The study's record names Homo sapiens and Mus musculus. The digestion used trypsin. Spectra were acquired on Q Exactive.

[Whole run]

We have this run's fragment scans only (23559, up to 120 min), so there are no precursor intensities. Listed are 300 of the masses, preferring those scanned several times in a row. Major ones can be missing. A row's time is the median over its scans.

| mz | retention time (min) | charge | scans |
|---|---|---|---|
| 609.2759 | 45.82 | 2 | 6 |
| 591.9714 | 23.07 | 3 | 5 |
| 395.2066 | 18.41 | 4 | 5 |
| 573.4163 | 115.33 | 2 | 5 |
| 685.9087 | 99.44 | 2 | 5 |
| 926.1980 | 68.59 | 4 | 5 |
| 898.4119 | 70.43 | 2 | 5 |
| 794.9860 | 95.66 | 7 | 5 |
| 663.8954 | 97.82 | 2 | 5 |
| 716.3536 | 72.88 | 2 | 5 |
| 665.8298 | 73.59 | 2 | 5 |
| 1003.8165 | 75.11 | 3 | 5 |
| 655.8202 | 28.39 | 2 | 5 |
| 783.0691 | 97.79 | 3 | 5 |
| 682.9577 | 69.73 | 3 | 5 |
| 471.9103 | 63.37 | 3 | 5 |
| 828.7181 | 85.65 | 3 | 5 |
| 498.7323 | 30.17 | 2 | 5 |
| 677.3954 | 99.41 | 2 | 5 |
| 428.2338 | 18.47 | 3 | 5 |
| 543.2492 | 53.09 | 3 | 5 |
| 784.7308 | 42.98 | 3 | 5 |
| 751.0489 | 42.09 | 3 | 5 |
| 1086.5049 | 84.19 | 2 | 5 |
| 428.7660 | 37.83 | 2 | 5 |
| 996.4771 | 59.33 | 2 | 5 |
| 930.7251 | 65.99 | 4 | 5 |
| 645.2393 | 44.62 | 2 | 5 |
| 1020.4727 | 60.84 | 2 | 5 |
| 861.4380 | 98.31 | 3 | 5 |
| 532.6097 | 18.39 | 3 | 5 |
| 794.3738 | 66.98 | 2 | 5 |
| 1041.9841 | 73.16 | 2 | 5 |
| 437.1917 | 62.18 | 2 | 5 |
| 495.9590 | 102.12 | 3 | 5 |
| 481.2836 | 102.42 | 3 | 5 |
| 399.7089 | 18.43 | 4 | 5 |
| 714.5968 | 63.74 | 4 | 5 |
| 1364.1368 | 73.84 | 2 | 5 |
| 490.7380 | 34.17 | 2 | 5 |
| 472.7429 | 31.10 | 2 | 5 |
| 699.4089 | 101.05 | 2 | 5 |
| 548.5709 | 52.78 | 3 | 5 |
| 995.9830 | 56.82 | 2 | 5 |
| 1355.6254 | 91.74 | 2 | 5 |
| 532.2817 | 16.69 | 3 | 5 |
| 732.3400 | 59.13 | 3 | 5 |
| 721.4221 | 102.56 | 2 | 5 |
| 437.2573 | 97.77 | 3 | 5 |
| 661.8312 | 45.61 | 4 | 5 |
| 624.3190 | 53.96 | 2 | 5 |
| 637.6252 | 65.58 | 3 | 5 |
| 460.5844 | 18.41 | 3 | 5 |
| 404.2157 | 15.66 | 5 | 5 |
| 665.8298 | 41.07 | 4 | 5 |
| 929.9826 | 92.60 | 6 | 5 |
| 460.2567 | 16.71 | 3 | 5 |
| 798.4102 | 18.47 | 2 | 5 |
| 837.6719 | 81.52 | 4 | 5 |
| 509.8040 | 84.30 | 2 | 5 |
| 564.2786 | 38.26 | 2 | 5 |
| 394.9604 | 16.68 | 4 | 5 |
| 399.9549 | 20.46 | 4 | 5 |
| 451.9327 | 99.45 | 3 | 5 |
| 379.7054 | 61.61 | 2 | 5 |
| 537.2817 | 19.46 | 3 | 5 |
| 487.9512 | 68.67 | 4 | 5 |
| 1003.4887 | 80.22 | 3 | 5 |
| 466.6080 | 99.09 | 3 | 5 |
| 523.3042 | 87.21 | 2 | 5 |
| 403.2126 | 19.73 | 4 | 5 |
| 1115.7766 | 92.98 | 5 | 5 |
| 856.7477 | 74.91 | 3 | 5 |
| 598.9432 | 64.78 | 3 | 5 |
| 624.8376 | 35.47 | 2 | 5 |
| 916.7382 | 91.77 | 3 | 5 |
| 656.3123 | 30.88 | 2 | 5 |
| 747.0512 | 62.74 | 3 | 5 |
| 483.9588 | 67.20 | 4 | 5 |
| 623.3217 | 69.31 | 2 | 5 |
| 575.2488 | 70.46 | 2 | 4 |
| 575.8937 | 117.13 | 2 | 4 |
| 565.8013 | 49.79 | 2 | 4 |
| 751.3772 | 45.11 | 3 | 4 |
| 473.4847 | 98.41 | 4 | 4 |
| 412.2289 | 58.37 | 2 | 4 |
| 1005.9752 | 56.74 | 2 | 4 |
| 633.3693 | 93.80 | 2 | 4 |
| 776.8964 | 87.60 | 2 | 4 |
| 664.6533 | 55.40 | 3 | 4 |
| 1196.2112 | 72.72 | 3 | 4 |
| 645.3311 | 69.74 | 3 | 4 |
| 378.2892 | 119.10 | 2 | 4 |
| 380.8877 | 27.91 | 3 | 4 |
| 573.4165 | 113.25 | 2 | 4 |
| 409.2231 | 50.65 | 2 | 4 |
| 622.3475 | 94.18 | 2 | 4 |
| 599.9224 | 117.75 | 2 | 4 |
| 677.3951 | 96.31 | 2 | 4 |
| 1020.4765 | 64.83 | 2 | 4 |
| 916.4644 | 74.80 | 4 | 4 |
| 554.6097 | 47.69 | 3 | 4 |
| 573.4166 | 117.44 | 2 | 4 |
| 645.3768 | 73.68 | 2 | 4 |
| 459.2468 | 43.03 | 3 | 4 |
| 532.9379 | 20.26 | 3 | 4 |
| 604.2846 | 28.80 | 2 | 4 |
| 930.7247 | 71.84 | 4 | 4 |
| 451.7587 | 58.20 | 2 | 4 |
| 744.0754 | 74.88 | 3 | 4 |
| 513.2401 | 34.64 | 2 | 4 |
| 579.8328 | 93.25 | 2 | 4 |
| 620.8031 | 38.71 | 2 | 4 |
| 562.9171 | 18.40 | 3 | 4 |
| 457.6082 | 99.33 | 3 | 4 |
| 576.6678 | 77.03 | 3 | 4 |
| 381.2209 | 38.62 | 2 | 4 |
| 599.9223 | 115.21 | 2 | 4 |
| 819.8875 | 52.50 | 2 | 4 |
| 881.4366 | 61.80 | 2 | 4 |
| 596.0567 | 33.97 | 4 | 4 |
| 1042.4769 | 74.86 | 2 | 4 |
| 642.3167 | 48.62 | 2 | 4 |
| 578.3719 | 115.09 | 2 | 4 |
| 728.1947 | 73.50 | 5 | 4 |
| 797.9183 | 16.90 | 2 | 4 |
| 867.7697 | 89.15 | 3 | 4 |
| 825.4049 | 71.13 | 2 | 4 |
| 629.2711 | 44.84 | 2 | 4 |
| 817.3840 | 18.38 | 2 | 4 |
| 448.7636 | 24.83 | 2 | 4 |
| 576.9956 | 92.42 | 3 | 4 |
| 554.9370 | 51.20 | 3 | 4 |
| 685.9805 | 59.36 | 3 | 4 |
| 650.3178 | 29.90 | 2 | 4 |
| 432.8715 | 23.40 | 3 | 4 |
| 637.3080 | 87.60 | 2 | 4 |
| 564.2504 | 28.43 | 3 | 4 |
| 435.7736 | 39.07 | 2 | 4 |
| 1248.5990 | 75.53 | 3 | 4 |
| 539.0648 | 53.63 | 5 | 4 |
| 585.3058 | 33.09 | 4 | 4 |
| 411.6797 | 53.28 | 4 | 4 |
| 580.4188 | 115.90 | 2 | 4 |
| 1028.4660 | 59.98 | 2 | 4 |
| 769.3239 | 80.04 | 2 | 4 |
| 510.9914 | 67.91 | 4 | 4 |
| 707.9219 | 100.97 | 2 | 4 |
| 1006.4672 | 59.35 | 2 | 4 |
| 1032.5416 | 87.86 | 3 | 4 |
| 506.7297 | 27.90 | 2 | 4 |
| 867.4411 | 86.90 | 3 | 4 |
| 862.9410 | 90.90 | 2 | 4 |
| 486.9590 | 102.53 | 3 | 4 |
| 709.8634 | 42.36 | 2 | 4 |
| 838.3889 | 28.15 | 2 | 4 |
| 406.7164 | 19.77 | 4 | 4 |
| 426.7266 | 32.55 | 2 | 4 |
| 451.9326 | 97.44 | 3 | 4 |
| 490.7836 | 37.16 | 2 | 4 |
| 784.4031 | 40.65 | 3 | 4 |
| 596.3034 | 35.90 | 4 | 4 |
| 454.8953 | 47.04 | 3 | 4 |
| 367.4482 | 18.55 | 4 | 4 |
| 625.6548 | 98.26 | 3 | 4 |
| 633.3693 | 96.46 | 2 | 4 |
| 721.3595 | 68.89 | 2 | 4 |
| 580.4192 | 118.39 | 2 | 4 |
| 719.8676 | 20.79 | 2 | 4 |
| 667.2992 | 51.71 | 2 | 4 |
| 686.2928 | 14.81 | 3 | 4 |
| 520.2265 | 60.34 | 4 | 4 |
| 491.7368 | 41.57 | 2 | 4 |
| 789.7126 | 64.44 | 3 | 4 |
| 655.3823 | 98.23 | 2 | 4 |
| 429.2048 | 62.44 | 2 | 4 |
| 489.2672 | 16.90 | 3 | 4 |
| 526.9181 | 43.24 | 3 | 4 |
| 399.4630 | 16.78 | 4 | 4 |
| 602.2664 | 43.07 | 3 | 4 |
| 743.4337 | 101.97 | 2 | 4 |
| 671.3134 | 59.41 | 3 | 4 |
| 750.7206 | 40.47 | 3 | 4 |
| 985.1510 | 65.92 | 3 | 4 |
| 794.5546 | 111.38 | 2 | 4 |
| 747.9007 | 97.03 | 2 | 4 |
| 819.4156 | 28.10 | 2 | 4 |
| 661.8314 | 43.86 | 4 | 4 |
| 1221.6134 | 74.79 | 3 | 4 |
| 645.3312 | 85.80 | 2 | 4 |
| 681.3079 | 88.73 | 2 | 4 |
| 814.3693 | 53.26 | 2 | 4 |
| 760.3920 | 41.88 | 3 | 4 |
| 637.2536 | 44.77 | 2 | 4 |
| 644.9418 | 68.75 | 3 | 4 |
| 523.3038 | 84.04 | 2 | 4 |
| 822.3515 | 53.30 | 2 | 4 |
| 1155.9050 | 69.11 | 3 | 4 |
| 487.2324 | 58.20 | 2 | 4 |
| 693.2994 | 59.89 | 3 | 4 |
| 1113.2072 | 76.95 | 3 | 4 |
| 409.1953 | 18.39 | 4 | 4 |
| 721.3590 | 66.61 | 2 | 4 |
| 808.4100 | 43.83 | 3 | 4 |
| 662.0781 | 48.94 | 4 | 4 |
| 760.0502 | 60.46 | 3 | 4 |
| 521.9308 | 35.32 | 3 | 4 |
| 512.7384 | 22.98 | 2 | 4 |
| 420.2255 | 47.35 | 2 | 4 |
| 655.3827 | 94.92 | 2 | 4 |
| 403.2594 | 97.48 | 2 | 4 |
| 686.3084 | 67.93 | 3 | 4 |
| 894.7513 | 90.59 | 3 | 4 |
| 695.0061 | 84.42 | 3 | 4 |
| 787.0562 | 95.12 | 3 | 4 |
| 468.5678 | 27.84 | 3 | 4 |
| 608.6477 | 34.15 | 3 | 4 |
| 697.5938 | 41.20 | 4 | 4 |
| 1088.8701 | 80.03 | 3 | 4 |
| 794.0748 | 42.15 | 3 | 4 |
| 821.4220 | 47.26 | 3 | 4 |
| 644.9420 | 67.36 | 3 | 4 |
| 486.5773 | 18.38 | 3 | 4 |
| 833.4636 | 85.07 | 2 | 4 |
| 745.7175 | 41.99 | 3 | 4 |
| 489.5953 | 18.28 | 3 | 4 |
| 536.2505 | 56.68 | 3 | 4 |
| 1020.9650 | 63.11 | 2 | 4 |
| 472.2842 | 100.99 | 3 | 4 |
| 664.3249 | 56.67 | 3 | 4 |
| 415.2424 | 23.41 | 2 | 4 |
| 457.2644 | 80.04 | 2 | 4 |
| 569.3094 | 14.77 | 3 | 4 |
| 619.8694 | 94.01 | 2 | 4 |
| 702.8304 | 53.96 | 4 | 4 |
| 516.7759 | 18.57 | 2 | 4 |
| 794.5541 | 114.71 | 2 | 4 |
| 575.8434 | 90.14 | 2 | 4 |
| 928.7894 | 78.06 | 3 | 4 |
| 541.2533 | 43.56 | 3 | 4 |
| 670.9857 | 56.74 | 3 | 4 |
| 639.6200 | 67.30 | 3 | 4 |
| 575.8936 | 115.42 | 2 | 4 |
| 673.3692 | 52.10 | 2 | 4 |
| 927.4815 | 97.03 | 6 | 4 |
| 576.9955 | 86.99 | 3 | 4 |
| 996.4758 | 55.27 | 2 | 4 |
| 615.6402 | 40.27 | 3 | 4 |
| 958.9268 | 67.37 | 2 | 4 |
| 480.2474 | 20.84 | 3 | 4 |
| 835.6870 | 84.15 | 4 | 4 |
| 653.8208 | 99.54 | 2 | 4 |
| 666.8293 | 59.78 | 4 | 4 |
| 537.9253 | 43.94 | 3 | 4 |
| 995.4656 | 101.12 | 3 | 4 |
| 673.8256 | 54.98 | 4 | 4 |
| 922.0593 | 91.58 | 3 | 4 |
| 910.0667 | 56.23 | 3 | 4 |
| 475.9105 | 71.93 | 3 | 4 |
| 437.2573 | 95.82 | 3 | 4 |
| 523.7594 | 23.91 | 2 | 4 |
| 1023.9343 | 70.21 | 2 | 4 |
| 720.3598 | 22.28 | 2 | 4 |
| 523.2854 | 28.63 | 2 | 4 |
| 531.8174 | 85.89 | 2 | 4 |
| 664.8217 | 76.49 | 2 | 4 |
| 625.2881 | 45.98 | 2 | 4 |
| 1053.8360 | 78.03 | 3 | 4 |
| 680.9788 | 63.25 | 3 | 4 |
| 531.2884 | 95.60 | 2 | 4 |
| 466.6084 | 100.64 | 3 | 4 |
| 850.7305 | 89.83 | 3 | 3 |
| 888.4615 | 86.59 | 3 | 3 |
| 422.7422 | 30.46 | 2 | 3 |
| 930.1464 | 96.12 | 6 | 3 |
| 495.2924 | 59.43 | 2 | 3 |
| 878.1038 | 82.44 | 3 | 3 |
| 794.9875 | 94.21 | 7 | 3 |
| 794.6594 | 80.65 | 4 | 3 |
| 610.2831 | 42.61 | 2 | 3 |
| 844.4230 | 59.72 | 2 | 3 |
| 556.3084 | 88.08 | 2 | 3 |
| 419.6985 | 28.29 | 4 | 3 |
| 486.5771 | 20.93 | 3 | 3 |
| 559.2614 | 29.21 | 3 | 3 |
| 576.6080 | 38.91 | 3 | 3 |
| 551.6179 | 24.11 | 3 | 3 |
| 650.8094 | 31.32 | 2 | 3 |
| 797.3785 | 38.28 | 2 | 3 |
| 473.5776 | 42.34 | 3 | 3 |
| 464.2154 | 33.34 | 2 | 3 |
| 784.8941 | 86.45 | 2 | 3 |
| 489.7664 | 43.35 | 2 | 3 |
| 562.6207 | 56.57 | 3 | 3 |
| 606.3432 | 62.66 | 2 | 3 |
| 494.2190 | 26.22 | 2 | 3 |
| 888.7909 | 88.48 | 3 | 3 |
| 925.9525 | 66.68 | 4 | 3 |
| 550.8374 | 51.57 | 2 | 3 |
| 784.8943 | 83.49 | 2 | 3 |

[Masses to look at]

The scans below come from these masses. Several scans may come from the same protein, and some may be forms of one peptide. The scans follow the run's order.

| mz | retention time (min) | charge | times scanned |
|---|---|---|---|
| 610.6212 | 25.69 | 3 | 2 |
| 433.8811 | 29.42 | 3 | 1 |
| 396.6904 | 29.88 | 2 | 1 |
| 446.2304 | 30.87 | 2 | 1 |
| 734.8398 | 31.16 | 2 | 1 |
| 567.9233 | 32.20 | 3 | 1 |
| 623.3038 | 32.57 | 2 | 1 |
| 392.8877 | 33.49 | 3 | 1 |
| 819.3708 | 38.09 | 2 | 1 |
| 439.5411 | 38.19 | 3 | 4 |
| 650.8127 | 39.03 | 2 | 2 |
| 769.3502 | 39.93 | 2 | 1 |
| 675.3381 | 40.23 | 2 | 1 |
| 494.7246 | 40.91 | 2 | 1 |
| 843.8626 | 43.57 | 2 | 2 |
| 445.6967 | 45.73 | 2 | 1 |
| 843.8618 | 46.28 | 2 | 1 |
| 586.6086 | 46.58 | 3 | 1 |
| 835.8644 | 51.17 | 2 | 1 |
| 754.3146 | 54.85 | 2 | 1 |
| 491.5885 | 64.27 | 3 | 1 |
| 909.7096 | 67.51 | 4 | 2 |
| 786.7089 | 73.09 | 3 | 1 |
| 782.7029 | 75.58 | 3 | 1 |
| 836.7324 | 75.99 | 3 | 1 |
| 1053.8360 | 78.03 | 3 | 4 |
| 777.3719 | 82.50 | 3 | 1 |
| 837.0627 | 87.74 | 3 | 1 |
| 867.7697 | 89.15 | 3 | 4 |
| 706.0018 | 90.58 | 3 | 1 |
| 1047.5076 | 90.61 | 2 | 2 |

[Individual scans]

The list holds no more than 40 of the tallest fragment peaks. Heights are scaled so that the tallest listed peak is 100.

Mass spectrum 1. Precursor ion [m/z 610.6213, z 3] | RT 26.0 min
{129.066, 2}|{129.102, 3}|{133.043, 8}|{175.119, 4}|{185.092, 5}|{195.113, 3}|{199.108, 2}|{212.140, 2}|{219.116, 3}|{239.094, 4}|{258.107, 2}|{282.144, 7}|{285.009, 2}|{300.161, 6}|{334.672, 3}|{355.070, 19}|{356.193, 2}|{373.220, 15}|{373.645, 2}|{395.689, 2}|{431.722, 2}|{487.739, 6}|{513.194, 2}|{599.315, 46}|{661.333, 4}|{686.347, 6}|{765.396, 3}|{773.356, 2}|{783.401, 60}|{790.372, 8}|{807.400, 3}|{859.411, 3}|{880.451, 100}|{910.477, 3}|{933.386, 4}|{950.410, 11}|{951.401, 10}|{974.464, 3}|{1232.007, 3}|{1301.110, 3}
Fragment annotation: y1 at 175.119, y3 at 373.220, y5 at 599.315, y5^2 at 300.161, y6 at 686.347, y7 at 783.401, y8 at 880.451, b5 at 661.333, b6 at 790.372, b6^2 at 395.689, b7 at 950.410, y3-NH3 at 356.193, y6-H2O^2 at 334.672, y7-H2O at 765.396, y8-H2O^2 at 431.722, b6-NH3 at 773.356, b7-NH3 at 933.386, internal PS at 185.092, internal PP at 195.113, internal PT at 199.108, internal QE at 258.107, internal PPS at 282.144, C(cam) immonium at 133.043
Match: KFQEQEC[+57.0215]PPSPEPTR [0.99]

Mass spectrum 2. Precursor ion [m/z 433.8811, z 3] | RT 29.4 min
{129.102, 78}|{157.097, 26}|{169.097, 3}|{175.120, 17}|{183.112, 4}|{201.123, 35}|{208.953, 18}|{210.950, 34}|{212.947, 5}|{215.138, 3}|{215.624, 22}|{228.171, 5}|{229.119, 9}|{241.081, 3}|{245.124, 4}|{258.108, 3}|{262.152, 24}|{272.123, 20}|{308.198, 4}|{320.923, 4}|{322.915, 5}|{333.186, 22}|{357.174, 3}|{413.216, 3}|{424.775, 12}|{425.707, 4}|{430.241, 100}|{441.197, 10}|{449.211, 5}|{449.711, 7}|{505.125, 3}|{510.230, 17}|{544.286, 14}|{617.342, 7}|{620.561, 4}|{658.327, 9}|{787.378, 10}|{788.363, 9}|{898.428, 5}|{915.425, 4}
Fragment annotation: y1 at 175.120, y2 at 262.152, y3 at 333.186, y4 at 430.241, y4^2 at 215.624, y5 at 544.286, y6 at 658.327, y7 at 787.378, y8 at 915.425, b2 at 157.097, b3 at 272.123, y2-NH3 at 245.124, y4-NH3 at 413.216, y8-H2O^2 at 449.211, y8-NH3^2 at 449.711, a2 at 129.102, internal PA at 169.097, internal DL-CO at 201.123, internal DL at 229.119, internal QE at 258.108
Match: GVDLQENNPASR [0.99]

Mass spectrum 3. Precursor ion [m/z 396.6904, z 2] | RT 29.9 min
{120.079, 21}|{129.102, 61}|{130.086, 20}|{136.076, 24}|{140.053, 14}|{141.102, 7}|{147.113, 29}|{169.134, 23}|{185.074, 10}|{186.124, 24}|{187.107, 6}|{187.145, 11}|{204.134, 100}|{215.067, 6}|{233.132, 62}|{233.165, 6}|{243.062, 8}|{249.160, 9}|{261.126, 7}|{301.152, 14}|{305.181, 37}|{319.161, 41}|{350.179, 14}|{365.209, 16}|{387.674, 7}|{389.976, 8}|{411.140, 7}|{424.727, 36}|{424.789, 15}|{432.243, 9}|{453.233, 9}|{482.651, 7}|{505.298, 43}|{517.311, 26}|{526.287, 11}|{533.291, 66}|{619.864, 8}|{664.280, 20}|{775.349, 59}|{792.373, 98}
Fragment annotation: y1 at 147.113, y2 at 204.134, y3 at 319.161, y6 at 664.280, y1-H2O at 129.102, y1-NH3 at 130.086, y2-H2O at 186.124, y2-NH3 at 187.107, y3-H2O at 301.152, precursor at 792.373
Match: KSEEDGK [0.95]

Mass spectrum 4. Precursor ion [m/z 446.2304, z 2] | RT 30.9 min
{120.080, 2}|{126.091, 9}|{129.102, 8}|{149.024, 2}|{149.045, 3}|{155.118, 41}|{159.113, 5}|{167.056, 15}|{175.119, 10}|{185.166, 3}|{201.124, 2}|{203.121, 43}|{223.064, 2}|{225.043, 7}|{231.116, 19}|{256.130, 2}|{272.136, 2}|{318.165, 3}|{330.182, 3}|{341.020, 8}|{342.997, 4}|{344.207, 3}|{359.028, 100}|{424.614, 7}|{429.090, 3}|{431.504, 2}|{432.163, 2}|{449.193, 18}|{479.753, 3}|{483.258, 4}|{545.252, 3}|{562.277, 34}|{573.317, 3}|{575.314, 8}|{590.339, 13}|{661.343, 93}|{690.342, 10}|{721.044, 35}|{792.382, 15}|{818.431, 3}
Fragment annotation: y1 at 175.119, y4 at 562.277, y5 at 661.343, y6 at 792.382, b2 at 231.116, b3 at 330.182, y4-NH3 at 545.252, a2 at 203.121
Match: VMVNLC[+57.0215]R [0.65]; else VMVLNC[+57.0215]R [0.25]

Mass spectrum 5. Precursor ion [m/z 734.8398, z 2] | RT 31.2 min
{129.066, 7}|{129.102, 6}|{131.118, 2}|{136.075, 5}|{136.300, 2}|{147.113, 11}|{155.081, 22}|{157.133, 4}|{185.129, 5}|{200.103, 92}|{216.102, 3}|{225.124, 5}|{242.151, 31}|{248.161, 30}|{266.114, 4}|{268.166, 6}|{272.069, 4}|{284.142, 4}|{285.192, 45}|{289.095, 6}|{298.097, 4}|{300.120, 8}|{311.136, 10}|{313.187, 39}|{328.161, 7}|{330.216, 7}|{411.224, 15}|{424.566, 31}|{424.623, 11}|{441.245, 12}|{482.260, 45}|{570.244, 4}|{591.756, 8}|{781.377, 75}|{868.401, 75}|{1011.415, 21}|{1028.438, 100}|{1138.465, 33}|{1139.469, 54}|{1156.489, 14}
Fragment annotation: y1 at 147.113, y2 at 248.161, y3 at 411.224, y4 at 482.260, y7 at 781.377, y8 at 868.401, y9 at 1028.438, y10 at 1156.489, b2 at 129.066, b3 at 200.103, b4 at 313.187, b5 at 441.245, y1-H2O at 129.102, y9-NH3 at 1011.415, y10-NH3 at 1139.469, y10-NH3^2 at 570.244, a4 at 285.192, internal AL-CO at 157.133, internal AL at 185.129, internal LQ at 242.151, internal QC[+57.0215] at 289.095, internal PSD at 300.120, Y immonium at 136.075
Match: AGALQC[+57.0215]SPSDAYTK [0.99]

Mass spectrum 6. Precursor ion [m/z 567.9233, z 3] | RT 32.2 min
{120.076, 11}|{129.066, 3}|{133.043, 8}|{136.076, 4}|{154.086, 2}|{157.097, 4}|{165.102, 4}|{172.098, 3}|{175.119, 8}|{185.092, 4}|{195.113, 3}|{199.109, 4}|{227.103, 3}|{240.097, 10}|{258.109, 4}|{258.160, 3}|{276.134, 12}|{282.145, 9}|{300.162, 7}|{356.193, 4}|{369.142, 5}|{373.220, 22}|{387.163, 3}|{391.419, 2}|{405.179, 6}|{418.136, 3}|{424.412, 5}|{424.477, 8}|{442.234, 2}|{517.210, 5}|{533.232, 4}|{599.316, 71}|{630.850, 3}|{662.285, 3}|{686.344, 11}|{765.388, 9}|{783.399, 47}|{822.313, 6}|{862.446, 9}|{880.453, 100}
Relative to scan 1, the neutral mass is about 128.09 Da lighter. Shared peaks include scan 1's y1, y3, y5, y5^2, y6, y7 and y8. Moved by the same mass: scan 1's b5 to 533.232 (b4 here), b6 to 662.285 (b5 here), b7 to 822.313 (b6 here).
Fragment annotation: y1 at 175.119, y3 at 373.220, y5 at 599.316, y5^2 at 300.162, y6 at 686.344, y7 at 783.399, y8 at 880.453, b2 at 276.134, b3 at 405.179, b4 at 533.232, b5 at 662.285, b6 at 822.313, y2-H2O at 258.160, y3-NH3 at 356.193, y7-H2O at 765.388, y8-H2O at 862.446, b3-H2O at 387.163, internal PS-CO at 157.097, internal PS at 185.092, internal PP at 195.113, internal PT at 199.109, internal PE at 227.103, internal QE-H2O at 240.097, internal QE at 258.109, internal PPS at 282.145, C(cam) immonium at 133.043
Match: FQEQEC[+57.0215]PPSPEPTR [0.99]

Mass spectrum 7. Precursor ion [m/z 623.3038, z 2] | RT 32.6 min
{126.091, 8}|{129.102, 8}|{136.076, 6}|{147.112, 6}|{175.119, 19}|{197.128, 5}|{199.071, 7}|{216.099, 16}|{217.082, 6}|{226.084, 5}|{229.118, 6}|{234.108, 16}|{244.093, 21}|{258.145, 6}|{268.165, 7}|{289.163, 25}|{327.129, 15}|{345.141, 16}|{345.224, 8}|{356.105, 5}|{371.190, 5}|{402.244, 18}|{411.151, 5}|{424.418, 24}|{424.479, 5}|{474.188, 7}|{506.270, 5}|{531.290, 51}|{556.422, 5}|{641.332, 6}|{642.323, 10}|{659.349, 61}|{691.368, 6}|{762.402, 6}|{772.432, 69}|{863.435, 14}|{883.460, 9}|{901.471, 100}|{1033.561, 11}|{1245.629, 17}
Fragment annotation: none
Match: unassigned

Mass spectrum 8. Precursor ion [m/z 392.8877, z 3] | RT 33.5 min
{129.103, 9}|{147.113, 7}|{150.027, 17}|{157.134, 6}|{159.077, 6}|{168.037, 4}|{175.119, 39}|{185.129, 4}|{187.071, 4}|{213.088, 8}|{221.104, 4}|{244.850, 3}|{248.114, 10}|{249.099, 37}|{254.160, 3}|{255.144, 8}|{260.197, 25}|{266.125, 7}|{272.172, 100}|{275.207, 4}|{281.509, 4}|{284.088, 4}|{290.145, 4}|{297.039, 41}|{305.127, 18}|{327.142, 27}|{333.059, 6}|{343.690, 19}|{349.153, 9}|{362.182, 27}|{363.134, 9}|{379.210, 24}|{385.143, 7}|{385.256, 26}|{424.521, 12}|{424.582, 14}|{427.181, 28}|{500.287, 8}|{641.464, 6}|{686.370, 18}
Fragment annotation: y1 at 175.119, y2 at 272.172, y3 at 385.256, y4 at 500.287, b2 at 266.125, b3 at 379.210, y2-H2O at 254.160, y2-NH3 at 255.144, b2-H2O at 248.114, b2-NH3 at 249.099, b3-NH3 at 362.182, internal LA-CO at 157.134, internal LA at 185.129
Match: QHLLANDIPR [0.99]

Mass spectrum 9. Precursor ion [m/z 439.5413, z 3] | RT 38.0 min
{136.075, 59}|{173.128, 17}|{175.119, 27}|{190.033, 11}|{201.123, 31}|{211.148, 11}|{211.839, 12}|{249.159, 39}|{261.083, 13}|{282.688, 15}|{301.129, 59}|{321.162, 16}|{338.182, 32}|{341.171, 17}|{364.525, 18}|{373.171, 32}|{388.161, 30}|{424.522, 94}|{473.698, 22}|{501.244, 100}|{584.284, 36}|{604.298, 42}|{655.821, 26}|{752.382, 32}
Fragment annotation: y1 at 175.119, y2 at 338.182, y5^2 at 373.171, b2 at 301.129, b3 at 388.161, b4 at 501.244, y4-CH4SO at 584.284, y5-CH4SO^2 at 341.171, internal SL-CO at 173.128, internal SL at 201.123, Y immonium at 136.075
Match: YHSLAPM[+15.9949]YYR [0.99]

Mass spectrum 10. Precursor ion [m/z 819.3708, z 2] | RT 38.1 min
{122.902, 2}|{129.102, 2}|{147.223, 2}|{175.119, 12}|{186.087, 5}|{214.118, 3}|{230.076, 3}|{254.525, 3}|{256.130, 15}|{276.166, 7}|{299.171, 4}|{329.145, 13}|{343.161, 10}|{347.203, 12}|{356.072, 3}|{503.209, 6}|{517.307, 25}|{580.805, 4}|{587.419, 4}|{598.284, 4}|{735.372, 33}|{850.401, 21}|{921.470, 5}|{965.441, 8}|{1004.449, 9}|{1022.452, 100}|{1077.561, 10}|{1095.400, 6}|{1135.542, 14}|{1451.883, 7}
Fragment annotation: y1 at 175.119, y5 at 735.372, y6 at 850.401, y7 at 965.441, y8 at 1022.452, y8-H2O at 1004.449, y8-NH3^2 at 503.209, internal VN at 214.118
Match: IGAVNC[+57.0215]GDDRMLC[+57.0215]R picked at isotope +1 [0.70]

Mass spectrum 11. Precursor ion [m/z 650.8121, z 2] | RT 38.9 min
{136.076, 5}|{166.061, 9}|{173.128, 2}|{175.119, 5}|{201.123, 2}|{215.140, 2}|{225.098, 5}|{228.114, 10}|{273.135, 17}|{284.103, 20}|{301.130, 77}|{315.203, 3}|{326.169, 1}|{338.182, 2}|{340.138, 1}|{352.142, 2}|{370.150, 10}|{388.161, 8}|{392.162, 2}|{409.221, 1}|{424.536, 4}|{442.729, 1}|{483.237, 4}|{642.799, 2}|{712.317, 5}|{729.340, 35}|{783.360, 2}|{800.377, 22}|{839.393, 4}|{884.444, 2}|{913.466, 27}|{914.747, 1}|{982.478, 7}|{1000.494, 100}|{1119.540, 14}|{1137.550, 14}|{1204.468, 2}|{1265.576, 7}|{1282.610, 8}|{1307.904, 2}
Compared with scan 9, the neutral mass is about 15.99 Da lighter. Shared peaks include that scan's b2, b3, y1 and y2.
Fragment annotation: y1 at 175.119, y2 at 338.182, y5 at 729.340, y7 at 913.466, y8 at 1000.494, y9 at 1137.550, b2 at 301.130, b3 at 388.161, b7 at 800.377, y5-NH3 at 712.317, y8-H2O at 982.478, y9-H2O at 1119.540, b3-H2O at 370.150, b4-H2O at 483.237, b6-H2O^2 at 326.169, a2 at 273.135, internal SL-CO at 173.128, internal SL at 201.123, internal HS at 225.098, internal PMY at 392.162, internal HSLA at 409.221, Y immonium at 136.076
Match: YHSLAPMYYR [0.99]

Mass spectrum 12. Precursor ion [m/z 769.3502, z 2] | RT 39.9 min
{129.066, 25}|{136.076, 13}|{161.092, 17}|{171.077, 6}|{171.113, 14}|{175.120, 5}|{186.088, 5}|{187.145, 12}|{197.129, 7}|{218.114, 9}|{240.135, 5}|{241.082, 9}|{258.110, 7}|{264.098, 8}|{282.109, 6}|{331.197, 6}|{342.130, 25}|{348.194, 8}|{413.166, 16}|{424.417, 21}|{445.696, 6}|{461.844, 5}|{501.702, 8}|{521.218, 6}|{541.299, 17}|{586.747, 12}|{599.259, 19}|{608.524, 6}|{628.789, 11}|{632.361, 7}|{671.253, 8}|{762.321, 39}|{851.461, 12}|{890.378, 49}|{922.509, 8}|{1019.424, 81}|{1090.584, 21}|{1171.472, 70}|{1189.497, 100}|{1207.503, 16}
Fragment annotation: y2 at 161.092, y3 at 218.114, y4 at 331.197, b2 at 186.088, b5 at 599.259, b6 at 762.321, b7 at 890.378, b7^2 at 445.696, b8 at 1019.424, b10 at 1207.503, b8-NH3^2 at 501.702, b10-H2O at 1189.497, internal GA at 129.066, internal IG at 171.113, internal QE at 258.110, Y immonium at 136.076
Match: GQFHEYQESTIGAA [0.99]

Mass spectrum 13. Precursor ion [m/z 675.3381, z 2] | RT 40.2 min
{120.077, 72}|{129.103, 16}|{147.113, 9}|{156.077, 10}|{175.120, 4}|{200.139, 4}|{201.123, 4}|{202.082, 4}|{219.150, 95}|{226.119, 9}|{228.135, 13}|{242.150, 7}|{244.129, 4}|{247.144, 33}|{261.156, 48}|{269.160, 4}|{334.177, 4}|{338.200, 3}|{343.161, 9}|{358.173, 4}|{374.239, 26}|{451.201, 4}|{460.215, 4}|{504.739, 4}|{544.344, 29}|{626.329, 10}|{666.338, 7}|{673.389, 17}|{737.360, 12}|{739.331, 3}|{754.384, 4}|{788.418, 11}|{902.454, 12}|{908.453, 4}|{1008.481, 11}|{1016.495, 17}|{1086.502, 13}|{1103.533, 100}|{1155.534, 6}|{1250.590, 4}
Fragment annotation: y1 at 147.113, y2 at 261.156, y3 at 374.239, y5 at 544.344, y6 at 673.389, y7 at 788.418, y8 at 902.454, y9 at 1016.495, y10 at 1103.533, y11 at 1250.590, b2 at 247.144, b3 at 334.177, y1-H2O at 129.103, y2-NH3 at 244.129, y10-NH3 at 1086.502, a2 at 219.150, precursor-H2O^2 at 666.338, internal IN-CO at 200.139, internal SN at 202.082, internal IN at 228.135
Match: VFSNNDEGLINK [0.99]

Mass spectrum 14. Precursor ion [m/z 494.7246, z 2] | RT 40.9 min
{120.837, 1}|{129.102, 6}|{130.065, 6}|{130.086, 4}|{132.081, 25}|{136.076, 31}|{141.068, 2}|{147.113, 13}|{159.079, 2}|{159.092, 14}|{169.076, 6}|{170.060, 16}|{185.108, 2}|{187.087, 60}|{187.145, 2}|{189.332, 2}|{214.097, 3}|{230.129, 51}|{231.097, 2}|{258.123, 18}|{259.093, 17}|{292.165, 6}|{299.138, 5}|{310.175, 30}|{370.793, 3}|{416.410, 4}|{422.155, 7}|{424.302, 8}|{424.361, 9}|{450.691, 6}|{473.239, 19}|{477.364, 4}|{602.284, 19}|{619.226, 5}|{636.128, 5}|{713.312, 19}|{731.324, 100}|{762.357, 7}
Fragment annotation: y1 at 147.113, y2 at 310.175, y3 at 473.239, y4 at 602.284, y5 at 731.324, b2 at 258.123, y1-H2O at 129.102, y1-NH3 at 130.086, y2-H2O at 292.165, y5-H2O at 713.312, y6-NH3^2 at 450.691, a2 at 230.129, internal EE-CO at 231.097, internal EE at 259.093, internal EEY at 422.155, Y immonium at 136.076, W immonium at 159.092
Match: AWEEYYK [0.99]

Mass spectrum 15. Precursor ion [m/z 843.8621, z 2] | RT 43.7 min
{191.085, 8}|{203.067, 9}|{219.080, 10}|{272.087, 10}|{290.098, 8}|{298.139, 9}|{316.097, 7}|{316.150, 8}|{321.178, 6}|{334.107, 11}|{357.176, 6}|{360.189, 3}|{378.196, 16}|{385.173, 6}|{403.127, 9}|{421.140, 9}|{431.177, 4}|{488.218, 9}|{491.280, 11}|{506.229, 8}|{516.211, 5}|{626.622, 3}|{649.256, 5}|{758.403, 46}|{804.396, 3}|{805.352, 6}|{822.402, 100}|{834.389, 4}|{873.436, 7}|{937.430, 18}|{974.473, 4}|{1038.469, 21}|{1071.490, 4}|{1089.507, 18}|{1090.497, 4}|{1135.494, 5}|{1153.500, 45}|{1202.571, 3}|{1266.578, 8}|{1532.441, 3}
Fragment annotation: y3 at 321.178, y4 at 378.196, y5 at 491.280, y8 at 822.402, y9 at 937.430, y10 at 1038.469, y11 at 1153.500, y12 at 1266.578, b2 at 219.080, b3 at 334.107, b4 at 421.140, b6 at 649.256, y4-H2O at 360.189, y8-CH4SO at 758.403, y8-H2O at 804.396, y9-CH4SO at 873.436, y10-CH4SO at 974.473, y11-CH4SO at 1089.507, y11-H2O at 1135.494, b3-H2O at 316.097, b4-H2O at 403.127, b5-H2O at 516.211, a2 at 191.085, internal SD at 203.067, internal SDS-H2O at 272.087, internal SDS at 290.098, internal DSL-H2O at 298.139, internal DSL at 316.150, internal DSLD at 431.177
Match: MSDSLDTDPSM[+15.9949]LGSSK [0.99]

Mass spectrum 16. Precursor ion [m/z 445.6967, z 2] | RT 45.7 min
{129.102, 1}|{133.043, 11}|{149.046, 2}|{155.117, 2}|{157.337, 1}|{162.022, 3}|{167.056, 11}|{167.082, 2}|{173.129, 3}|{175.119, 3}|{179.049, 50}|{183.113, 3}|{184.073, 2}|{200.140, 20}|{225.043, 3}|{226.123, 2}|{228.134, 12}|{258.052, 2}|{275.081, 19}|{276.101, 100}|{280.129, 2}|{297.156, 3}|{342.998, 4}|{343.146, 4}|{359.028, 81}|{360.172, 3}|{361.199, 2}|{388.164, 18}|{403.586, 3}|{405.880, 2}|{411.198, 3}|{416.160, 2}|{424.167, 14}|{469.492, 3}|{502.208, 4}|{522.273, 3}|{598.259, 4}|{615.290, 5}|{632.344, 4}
Fragment annotation: y1 at 179.049, y2 at 276.101, b2 at 228.134, b3 at 388.164, b4 at 502.208, b5 at 615.290, a2 at 200.140, a3 at 360.172, internal C[+57.0215]N at 275.081, C(cam) immonium at 133.043
Match: NLC[+57.0215]NIPC[+57.0215] [0.95]

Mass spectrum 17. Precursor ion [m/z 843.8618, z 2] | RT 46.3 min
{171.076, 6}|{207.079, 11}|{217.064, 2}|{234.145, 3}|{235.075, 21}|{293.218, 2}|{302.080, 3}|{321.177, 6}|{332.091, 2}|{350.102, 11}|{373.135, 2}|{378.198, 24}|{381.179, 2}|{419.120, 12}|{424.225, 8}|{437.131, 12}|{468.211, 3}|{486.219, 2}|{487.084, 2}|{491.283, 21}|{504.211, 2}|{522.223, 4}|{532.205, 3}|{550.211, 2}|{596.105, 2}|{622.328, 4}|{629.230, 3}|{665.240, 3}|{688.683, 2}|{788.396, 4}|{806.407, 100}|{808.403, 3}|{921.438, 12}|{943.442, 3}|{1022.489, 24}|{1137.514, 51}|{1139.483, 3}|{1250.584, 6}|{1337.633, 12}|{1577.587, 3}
Same precursor as scan 15, but 3 min later. A modification may sit on another residue here, which would move the fragments between the two sites. Shared peaks include that scan's y3, y4 and y5.
Fragment annotation: y2 at 234.145, y3 at 321.177, y4 at 378.198, y5 at 491.283, y6 at 622.328, y8 at 806.407, y9 at 921.438, y10 at 1022.489, y11 at 1137.514, y12 at 1250.584, y13 at 1337.633, b2 at 235.075, b3 at 350.102, b4 at 437.131, b5 at 550.211, b6 at 665.240, y8-H2O at 788.396, b2-CH4SO at 171.076, b2-H2O at 217.064, b3-H2O at 332.091, b4-CH4SO at 373.135, b4-H2O at 419.120, b5-CH4SO at 486.219, b5-H2O at 532.205, a2 at 207.079, a5 at 522.223
Match: M[+15.9949]SDSLDTDPSMLGSSK [0.99]

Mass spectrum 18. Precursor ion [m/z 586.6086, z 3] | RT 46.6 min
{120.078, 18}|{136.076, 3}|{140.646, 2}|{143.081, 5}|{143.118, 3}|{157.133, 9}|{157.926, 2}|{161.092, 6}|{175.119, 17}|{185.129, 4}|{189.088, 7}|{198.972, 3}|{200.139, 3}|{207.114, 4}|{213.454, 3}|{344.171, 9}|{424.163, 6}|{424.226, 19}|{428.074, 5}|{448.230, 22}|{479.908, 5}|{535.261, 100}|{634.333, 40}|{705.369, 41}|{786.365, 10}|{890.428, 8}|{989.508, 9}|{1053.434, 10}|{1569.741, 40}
Fragment annotation: y1 at 175.119, y3 at 448.230, y4 at 535.261, y5 at 634.333, y6 at 705.369, y13 at 1569.741, b2 at 189.088, b9 at 1053.434, y2-NH3 at 344.171, a2 at 161.092, F immonium at 120.078
Match: STTDRESFEAVSSWR [0.90]

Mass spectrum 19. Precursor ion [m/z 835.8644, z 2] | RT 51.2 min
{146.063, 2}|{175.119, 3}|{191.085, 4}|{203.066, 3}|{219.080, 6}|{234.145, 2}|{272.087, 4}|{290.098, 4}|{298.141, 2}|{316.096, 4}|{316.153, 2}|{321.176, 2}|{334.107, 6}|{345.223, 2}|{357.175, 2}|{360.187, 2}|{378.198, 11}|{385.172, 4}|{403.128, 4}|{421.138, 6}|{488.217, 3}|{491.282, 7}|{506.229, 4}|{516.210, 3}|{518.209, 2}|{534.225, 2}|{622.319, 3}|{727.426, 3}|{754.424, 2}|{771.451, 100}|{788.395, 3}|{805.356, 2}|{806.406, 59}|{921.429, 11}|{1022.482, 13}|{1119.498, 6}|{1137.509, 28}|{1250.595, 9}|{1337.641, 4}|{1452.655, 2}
Against scan 17, the neutral mass is about 15.99 Da lighter. Recurring here: that scan's y4, y5, y6, y8, y9, y10, y11 and y12. Moved by the same mass: scan 17's b2 to 219.080, b3 to 334.107, b4 to 421.138, b5 to 534.225.
Fragment annotation: y2 at 234.145, y3 at 321.176, y4 at 378.198, y5 at 491.282, y6 at 622.319, y8 at 806.406, y9 at 921.429, y10 at 1022.482, y11 at 1137.509, y12 at 1250.595, y14 at 1452.655, b2 at 219.080, b3 at 334.107, b4 at 421.138, b5 at 534.225, y4-H2O at 360.187, y8-H2O at 788.395, y11-H2O at 1119.498, b3-H2O at 316.096, b4-H2O at 403.128, b5-H2O at 516.210, a2 at 191.085, a5 at 506.229, internal SD at 203.066, internal SDS-H2O at 272.087, internal SDS at 290.098
Match: MSDSLDTDPSMLGSSK [0.99]

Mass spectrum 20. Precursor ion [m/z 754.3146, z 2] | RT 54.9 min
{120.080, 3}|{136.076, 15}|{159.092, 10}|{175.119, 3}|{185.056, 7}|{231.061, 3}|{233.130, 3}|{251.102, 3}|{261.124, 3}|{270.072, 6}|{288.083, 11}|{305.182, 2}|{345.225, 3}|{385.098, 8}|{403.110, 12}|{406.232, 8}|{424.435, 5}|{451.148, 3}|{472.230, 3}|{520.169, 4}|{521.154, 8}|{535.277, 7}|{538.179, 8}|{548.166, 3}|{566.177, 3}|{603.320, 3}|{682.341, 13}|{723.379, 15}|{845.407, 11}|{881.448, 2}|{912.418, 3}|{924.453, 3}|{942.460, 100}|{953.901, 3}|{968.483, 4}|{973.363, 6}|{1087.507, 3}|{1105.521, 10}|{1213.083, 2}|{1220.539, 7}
Fragment annotation: y3 at 305.182, y4 at 406.232, y5 at 535.277, y6 at 682.341, y7 at 845.407, y8 at 942.460, y9 at 1105.521, y10 at 1220.539, b2 at 231.061, b3 at 288.083, b4 at 403.110, b5 at 566.177, b8 at 973.363, y8-H2O at 924.453, y9-H2O at 1087.507, b3-H2O at 270.072, b4-H2O at 385.098, b5-H2O at 548.166, a5 at 538.179, internal YP-CO at 233.130, internal YP at 261.124, internal N[+0.9840]GDY at 451.148, F immonium at 120.080, Y immonium at 136.076
Match: DN[+0.9840]GDYPYFETSAK [0.98]

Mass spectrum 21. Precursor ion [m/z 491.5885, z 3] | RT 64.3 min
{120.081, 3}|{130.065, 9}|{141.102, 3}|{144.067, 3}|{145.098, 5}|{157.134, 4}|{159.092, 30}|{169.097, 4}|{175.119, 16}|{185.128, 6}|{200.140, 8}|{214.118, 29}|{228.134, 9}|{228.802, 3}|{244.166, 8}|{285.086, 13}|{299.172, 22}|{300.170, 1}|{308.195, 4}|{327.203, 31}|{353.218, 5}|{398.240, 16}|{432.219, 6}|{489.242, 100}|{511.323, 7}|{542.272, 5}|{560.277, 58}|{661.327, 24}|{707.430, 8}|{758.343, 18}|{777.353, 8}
Fragment annotation: y1 at 175.119, y3 at 432.219, y4 at 489.242, y5 at 560.277, y6 at 661.327, b2 at 214.118, b3 at 327.203, b4 at 398.240, b5 at 511.323, y5-H2O at 542.272, y7-H2O at 758.343, internal LA-CO at 157.134, internal LA at 185.128, internal NL-CO at 200.140, internal NL at 228.134, internal NLA at 299.172, internal IW at 300.170, W immonium at 159.092
Match: VNLAIWDTAGQER [0.99]

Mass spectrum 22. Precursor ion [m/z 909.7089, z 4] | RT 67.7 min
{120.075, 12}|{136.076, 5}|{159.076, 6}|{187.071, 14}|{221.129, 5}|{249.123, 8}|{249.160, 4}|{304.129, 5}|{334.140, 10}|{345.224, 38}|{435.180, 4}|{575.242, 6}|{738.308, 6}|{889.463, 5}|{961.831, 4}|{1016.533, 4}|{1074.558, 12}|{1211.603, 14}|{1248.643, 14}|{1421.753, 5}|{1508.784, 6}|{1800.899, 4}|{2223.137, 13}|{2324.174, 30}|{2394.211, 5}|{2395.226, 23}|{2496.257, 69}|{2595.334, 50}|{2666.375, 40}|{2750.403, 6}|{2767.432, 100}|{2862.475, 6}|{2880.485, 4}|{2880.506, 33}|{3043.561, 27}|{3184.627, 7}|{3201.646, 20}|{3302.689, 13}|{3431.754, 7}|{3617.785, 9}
Fragment annotation: none
Match: no confident match

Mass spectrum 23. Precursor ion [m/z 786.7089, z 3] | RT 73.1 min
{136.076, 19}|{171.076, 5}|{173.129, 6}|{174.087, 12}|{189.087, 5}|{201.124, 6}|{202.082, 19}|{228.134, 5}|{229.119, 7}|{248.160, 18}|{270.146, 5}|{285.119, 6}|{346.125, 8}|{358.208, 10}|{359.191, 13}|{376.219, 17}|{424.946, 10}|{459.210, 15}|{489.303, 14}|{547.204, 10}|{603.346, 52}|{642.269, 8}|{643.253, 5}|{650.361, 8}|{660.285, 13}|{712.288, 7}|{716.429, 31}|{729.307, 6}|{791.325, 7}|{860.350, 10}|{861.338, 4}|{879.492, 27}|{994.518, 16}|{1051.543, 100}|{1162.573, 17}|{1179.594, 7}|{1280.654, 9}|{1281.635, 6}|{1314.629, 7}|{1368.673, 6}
Fragment annotation: y2 at 248.160, y3 at 376.219, y4 at 489.303, y5 at 603.346, y6 at 716.429, y7 at 879.492, y8 at 994.518, y9 at 1051.543, y10 at 1179.594, y11 at 1280.654, b2 at 202.082, b5 at 547.204, b6 at 660.285, b7 at 791.325, y3-H2O at 358.208, y3-NH3 at 359.191, y10-NH3 at 1162.573, b3-H2O at 285.119, b6-H2O at 642.269, b6-NH3 at 643.253, b8-H2O at 860.350, b8-NH3 at 861.338, a2 at 174.087, internal ST-H2O at 171.076, internal SL-CO at 173.129, internal ST at 189.087, internal SL at 201.124, internal IN at 228.134, internal DI at 229.119, internal TED at 346.125, internal TEDI at 459.210, Y immonium at 136.076
Match: NSTEDIMSLSTQGDYINLQTK [0.99]

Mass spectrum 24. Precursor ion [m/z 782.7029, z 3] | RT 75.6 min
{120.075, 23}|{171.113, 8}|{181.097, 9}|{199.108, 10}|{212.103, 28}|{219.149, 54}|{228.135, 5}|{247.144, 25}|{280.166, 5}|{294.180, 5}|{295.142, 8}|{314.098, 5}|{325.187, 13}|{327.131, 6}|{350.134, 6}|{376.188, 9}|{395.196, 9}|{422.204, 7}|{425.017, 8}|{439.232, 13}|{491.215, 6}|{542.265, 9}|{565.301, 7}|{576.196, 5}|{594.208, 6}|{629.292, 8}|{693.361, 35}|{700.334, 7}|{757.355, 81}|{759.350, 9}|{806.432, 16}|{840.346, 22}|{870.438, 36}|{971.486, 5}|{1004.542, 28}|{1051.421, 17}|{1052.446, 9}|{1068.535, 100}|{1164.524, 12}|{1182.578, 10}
Fragment annotation: y3 at 395.196, y4 at 542.265, y5 at 629.292, y6 at 700.334, y7 at 757.355, y8 at 870.438, y9 at 971.486, y10 at 1068.535, y11 at 1182.578, b2 at 247.144, b3 at 376.188, b4 at 491.215, b7 at 840.346, b9 at 1051.421, b10 at 1164.524, y5-CH4SO at 565.301, y7-CH4SO at 693.361, y10-CH4SO at 1004.542, a2 at 219.149, internal IG at 171.113, internal PT-H2O at 181.097, internal PT at 199.108, internal PN at 212.103, internal NI at 228.135, internal PNI at 325.187, internal DPN at 327.131, internal DSF at 350.134, internal PNIN at 439.232
Match: FVEDSFDPNINPTIGASFM[+15.9949]TK [0.99]

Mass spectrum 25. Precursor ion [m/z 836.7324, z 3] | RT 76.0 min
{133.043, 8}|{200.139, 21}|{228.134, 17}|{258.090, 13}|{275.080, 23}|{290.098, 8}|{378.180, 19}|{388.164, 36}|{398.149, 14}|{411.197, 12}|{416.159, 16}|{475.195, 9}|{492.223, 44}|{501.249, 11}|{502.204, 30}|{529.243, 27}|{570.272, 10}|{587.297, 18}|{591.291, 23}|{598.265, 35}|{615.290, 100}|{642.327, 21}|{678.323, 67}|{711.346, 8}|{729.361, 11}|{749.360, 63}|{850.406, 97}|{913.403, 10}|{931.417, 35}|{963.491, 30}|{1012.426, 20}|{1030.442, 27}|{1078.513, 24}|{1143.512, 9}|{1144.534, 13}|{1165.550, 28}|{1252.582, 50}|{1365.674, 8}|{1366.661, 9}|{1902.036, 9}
Relative to scan 16, this peptide measures about 1617.80 Da heavier. Recurring here: that scan's b2, b3, b4 and b5.
Fragment annotation: y3 at 378.180, y4 at 492.223, y5 at 591.291, y6 at 678.323, y7 at 749.360, y8 at 850.406, y9 at 963.491, y10 at 1078.513, y11 at 1165.550, y12 at 1252.582, y13 at 1365.674, b2 at 228.134, b3 at 388.164, b4 at 502.204, b5 at 615.290, b9 at 1030.442, y4-NH3 at 475.195, b5-NH3 at 598.265, b9-H2O at 1012.426, a2 at 200.139, a5 at 587.297, internal PC[+57.0215] at 258.090, internal C[+57.0215]N at 275.080, internal SSD at 290.098, internal PC[+57.0215]SA at 416.159, internal LC[+57.0215]NI at 501.249, internal PC[+57.0215]SAL at 529.243, internal PC[+57.0215]SALL at 642.327, C(cam) immonium at 133.043
Match: NLC[+57.0215]NIPC[+57.0215]SALLSSDITASVNC[+57.0215]AK [0.99]

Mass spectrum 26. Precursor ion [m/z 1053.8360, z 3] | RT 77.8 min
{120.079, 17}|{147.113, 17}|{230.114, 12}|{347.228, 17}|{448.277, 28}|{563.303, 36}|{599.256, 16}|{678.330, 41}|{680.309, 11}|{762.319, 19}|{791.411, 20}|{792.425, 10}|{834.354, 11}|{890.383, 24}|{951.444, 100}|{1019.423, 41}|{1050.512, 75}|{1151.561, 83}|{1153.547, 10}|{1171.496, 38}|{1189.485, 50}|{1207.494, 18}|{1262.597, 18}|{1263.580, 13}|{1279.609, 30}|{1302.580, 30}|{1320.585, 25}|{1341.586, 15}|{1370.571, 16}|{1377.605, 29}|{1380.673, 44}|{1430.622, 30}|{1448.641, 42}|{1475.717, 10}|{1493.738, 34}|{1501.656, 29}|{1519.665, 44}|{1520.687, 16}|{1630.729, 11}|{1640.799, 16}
Compared with scan 12, the neutral mass is about 1621.80 Da heavier. Recurring here: that scan's b5, b6, b7, b8 and b10.
Fragment annotation: y1 at 147.113, y3 at 347.228, y4 at 448.277, y5 at 563.303, y6 at 678.330, y7 at 791.411, y8 at 951.444, y9 at 1050.512, y10 at 1151.561, y11 at 1279.609, y12 at 1380.673, y13 at 1493.738, b5 at 599.256, b6 at 762.319, b7 at 890.383, b8 at 1019.423, b10 at 1207.494, b11 at 1320.585, b12 at 1377.605, b13 at 1448.641, y11-NH3 at 1262.597, b10-H2O at 1189.485, b11-H2O at 1302.580, b13-H2O at 1430.622, b14-H2O at 1501.656, internal TQ at 230.114, F immonium at 120.079
Match: GQFHEYQESTIGAAFLTQTVC[+57.0215]LDDTTVK [0.99]

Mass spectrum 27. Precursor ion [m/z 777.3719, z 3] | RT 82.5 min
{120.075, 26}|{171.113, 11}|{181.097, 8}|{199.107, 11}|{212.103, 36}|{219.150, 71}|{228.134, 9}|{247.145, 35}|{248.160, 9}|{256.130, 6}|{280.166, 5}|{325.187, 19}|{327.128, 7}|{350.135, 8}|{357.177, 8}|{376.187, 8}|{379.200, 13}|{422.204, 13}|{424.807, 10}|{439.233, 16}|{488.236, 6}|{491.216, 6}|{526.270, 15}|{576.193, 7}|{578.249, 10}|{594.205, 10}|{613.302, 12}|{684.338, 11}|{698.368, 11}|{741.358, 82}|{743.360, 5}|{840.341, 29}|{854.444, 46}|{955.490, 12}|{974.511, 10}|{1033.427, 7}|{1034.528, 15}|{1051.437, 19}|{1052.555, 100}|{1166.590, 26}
Relative to scan 24, the neutral mass is about 15.99 Da lighter. Recurring here: scan 24's b2, b3, b4, b7 and b9. Shifted by that mass: that scan's y3 to 379.200, y4 to 526.270, y5 to 613.302, y6 to 684.338, y7 to 741.358.
Fragment annotation: y2 at 248.160, y3 at 379.200, y4 at 526.270, y5 at 613.302, y6 at 684.338, y7 at 741.358, y8 at 854.444, y9 at 955.490, y10 at 1052.555, y11 at 1166.590, b2 at 247.145, b3 at 376.187, b4 at 491.216, b5 at 578.249, b7 at 840.341, b9 at 1051.437, y3-H2O^2 at 181.097, y10-H2O at 1034.528, b9-H2O at 1033.427, a2 at 219.150, internal IG at 171.113, internal PT at 199.107, internal PN at 212.103, internal NI at 228.134, internal PNI at 325.187, internal DPN at 327.128, internal DSF at 350.135, internal PNIN at 439.233
Match: FVEDSFDPNINPTIGASFMTK [0.99]

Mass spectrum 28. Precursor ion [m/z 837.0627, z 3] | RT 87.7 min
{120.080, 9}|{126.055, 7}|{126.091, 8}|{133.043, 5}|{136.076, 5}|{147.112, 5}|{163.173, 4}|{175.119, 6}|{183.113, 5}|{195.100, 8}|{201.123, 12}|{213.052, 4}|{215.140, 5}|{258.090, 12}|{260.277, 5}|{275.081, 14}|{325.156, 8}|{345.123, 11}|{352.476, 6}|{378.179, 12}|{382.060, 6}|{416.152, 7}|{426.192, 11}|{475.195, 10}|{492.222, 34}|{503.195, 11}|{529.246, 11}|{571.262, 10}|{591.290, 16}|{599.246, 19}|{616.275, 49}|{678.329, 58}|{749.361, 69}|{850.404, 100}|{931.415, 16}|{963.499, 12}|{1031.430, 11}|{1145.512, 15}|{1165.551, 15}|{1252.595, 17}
Against scan 25, this peptide measures about 0.99 Da heavier. Shared peaks include that scan's y4, y5, y6, y7, y8, y9, y11 and y12. Shifted by that mass: scan 25's b4 to 503.195, b5 to 616.275, b9 to 1031.430.
Fragment annotation: y1 at 147.112, y3 at 378.179, y4 at 492.222, y5 at 591.290, y6 at 678.329, y7 at 749.361, y8 at 850.404, y9 at 963.499, y11 at 1165.551, y12 at 1252.595, b4 at 503.195, b5 at 616.275, b9 at 1031.430, y4-NH3 at 475.195, b5-NH3 at 599.246, a2 at 201.123, internal IT at 215.140, internal PC[+57.0215] at 258.090, internal C[+57.0215]N at 275.081, internal PC[+57.0215]S at 345.123, internal PC[+57.0215]SAL at 529.246, C(cam) immonium at 133.043
Match: N[+0.9840]LC[+57.0215]NIPC[+57.0215]SALLSSDITASVNC[+57.0215]AK [0.70]; else NLC[+57.0215]N[+0.9840]IPC[+57.0215]SALLSSDITASVNC[+57.0215]AK [0.30]

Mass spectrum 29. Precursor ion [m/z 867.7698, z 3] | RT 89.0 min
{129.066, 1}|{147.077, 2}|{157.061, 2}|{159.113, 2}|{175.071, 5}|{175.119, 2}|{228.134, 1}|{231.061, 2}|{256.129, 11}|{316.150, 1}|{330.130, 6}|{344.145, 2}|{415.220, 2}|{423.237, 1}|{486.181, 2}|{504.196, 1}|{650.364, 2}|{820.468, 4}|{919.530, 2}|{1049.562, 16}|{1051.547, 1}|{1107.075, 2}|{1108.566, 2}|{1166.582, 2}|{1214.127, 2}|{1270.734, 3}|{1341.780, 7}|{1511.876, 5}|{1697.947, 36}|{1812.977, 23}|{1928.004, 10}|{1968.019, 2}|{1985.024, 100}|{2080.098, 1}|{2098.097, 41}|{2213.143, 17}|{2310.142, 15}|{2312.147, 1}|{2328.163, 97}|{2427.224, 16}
Fragment annotation: y1 at 175.119, y20 at 2328.163, y21^2 at 1214.127, b2 at 175.071, y20-H2O at 2310.142, b2-H2O at 157.061, b3-H2O at 256.129, a2 at 147.077
Match: SSVQEFMTFTSQ[-17.0265]LIVERSSKGTR [0.15]; else SSVQ[-17.0265]EFMTFTSQLIVERSSKGTR [0.15]

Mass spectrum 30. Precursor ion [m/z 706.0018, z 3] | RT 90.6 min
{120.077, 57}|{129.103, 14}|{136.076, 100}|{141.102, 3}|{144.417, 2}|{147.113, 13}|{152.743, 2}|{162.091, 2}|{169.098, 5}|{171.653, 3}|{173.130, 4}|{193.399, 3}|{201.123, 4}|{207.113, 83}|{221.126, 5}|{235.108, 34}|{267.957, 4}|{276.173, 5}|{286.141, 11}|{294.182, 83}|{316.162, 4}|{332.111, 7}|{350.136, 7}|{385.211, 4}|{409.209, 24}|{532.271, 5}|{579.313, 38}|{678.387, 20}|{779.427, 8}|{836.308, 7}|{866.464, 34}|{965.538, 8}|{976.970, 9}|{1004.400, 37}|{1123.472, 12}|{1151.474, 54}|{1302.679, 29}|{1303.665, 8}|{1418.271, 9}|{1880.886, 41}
Fragment annotation: y1 at 147.113, y2 at 294.182, y3 at 409.209, y5 at 579.313, y6 at 678.387, y7 at 779.427, y8 at 866.464, y9 at 965.538, y18^2 at 976.970, b2 at 235.108, b3 at 350.136, b7 at 836.308, b9 at 1004.400, b10 at 1151.474, y1-H2O at 129.103, y2-H2O at 276.173, a2 at 207.113, a10 at 1123.472, internal PA-CO at 141.102, internal PA at 169.098, internal TV-CO at 173.130, internal TV at 201.123, internal GID at 286.141, internal VGID at 385.211, Y immonium at 136.076
Match: YADDTFTPAFVSTVGIDFK plus a sodium ion in place of a proton (+21.982 Da), site not determined [0.90]

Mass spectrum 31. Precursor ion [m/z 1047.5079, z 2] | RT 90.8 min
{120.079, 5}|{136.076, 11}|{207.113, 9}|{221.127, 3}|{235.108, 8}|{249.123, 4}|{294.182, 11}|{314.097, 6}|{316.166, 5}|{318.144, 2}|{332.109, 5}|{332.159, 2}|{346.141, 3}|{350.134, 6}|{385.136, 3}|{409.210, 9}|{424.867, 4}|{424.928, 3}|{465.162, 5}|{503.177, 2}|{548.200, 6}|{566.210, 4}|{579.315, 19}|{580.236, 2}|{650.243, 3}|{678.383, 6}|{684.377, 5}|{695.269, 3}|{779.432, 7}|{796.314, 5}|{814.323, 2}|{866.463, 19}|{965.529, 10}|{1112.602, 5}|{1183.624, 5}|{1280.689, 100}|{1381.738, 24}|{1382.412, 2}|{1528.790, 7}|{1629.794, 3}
Relative to scan 30, the neutral mass is about 21.98 Da lighter. Recurring here: scan 30's b3, y2, y3, y5, y6, y7, y8 and y9. Shifted by that mass: scan 30's b7 to 814.323.
Fragment annotation: y2 at 294.182, y3 at 409.210, y5 at 579.315, y6 at 678.383, y7 at 779.432, y8 at 866.463, y9 at 965.529, y10 at 1112.602, y12 at 1280.689, y13 at 1381.738, b2 at 235.108, b3 at 350.134, b4 at 465.162, b5 at 566.210, b7 at 814.323, b5-H2O at 548.200, b6-H2O at 695.269, b7-H2O at 796.314, a2 at 207.113, internal TF-CO at 221.127, internal TF at 249.123, internal DDT-H2O at 314.097, internal PAF at 316.166, internal DDT at 332.109, F immonium at 120.079, Y immonium at 136.076
Match: YADDTFTPAFVSTVGIDFK [0.99]

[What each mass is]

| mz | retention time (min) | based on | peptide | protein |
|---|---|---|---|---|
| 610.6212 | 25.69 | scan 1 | KFQEQEC[+57.0215]PPSPEPTR | RRAS2 |
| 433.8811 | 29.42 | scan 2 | GVDLQENNPASR | RAB5C |
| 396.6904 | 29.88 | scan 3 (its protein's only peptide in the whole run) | KSEEDGK | MPP1 (rests on one peptide) |
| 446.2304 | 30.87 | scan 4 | VMVNLC[+57.0215]R (uncertain) | KPNA4, if the peptide is right |
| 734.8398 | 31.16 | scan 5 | AGALQC[+57.0215]SPSDAYTK | TLN1 |
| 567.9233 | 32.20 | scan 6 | FQEQEC[+57.0215]PPSPEPTR | RRAS2 |
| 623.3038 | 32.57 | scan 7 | unknown | - |
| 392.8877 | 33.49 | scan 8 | QHLLANDIPR | RAB33B |
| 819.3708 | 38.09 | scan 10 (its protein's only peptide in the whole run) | IGAVNC[+57.0215]GDDRMLC[+57.0215]R picked at isotope +1 (uncertain) | DNAJC10, if the peptide is right (rests on one peptide) |
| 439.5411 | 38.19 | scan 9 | YHSLAPM[+15.9949]YYR | RAB5C (or a close relative) |
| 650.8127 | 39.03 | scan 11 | YHSLAPMYYR | RAB5C (or a close relative) |
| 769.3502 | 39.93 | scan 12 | GQFHEYQESTIGAA | RAB5C (or a close relative) |
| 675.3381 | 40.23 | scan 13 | VFSNNDEGLINK | FBXL2 |
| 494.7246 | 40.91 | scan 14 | AWEEYYK | KHSRP (or a close relative) |
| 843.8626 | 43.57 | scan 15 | MSDSLDTDPSM[+15.9949]LGSSK | RAB3B |
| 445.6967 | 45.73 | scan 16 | NLC[+57.0215]NIPC[+57.0215] | LYZ of Gallus gallus, a contaminant |
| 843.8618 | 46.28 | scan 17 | M[+15.9949]SDSLDTDPSMLGSSK | RAB3B |
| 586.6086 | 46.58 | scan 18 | STTDRESFEAVSSWR | RAB23 |
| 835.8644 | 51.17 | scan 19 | MSDSLDTDPSMLGSSK | RAB3B |
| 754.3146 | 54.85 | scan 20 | DN[+0.9840]GDYPYFETSAK | RAB9A |
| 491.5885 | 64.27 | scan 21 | VNLAIWDTAGQER | RAB21 |
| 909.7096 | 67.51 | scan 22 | unknown | - |
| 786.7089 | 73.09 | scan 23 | NSTEDIMSLSTQGDYINLQTK | RAB29 |
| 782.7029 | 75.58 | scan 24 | FVEDSFDPNINPTIGASFM[+15.9949]TK | RAB22A |
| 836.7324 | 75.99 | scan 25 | NLC[+57.0215]NIPC[+57.0215]SALLSSDITASVNC[+57.0215]AK | LYZ of Gallus gallus, a contaminant |
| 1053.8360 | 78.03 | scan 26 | GQFHEYQESTIGAAFLTQTVC[+57.0215]LDDTTVK | RAB5C |
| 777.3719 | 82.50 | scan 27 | FVEDSFDPNINPTIGASFMTK | RAB22A |
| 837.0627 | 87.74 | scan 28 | N[+0.9840]LC[+57.0215]NIPC[+57.0215]SALLSSDITASVNC[+57.0215]AK (site uncertain) | LYZ of Gallus gallus, a contaminant |
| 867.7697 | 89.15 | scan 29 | SSVQEFMTFTSQ[-17.0265]LIVERSSKGTR (only a guess) | YKT6, if the peptide is right |
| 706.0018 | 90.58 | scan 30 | YADDTFTPAFVSTVGIDFK and a sodium ion in place of a proton (+21.982 Da), position not fixed by the fragments | RAB3B |
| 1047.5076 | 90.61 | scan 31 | YADDTFTPAFVSTVGIDFK | RAB3B |

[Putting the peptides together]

- Scans 1 and 6: 2 peptides of Ras-related protein R-Ras2 (RRAS2, P62070). These scans cover residues 177-191 of its 204 residues.
- Scans 2, 9, 11, 12 and 26: 4 peptides of Ras-related protein Rab-5C (RAB5C, P51148). These scans cover residues 44-71, 83-92 and 199-210 of its 216 residues. 2 of the peptides could also come from a close relative.
- Scans 15, 17, 19, 30 and 31: 2 peptides of Ras-related protein Rab-3B (RAB3B, P20337). These scans cover residues 42-60 and 187-202 of its 219 residues.
- Scans 16, 25 and 28: 2 peptides of Lysozyme C (LYZ, P00698, Gallus gallus), a common contaminant. These scans cover residues 92-114 of its 147 residues.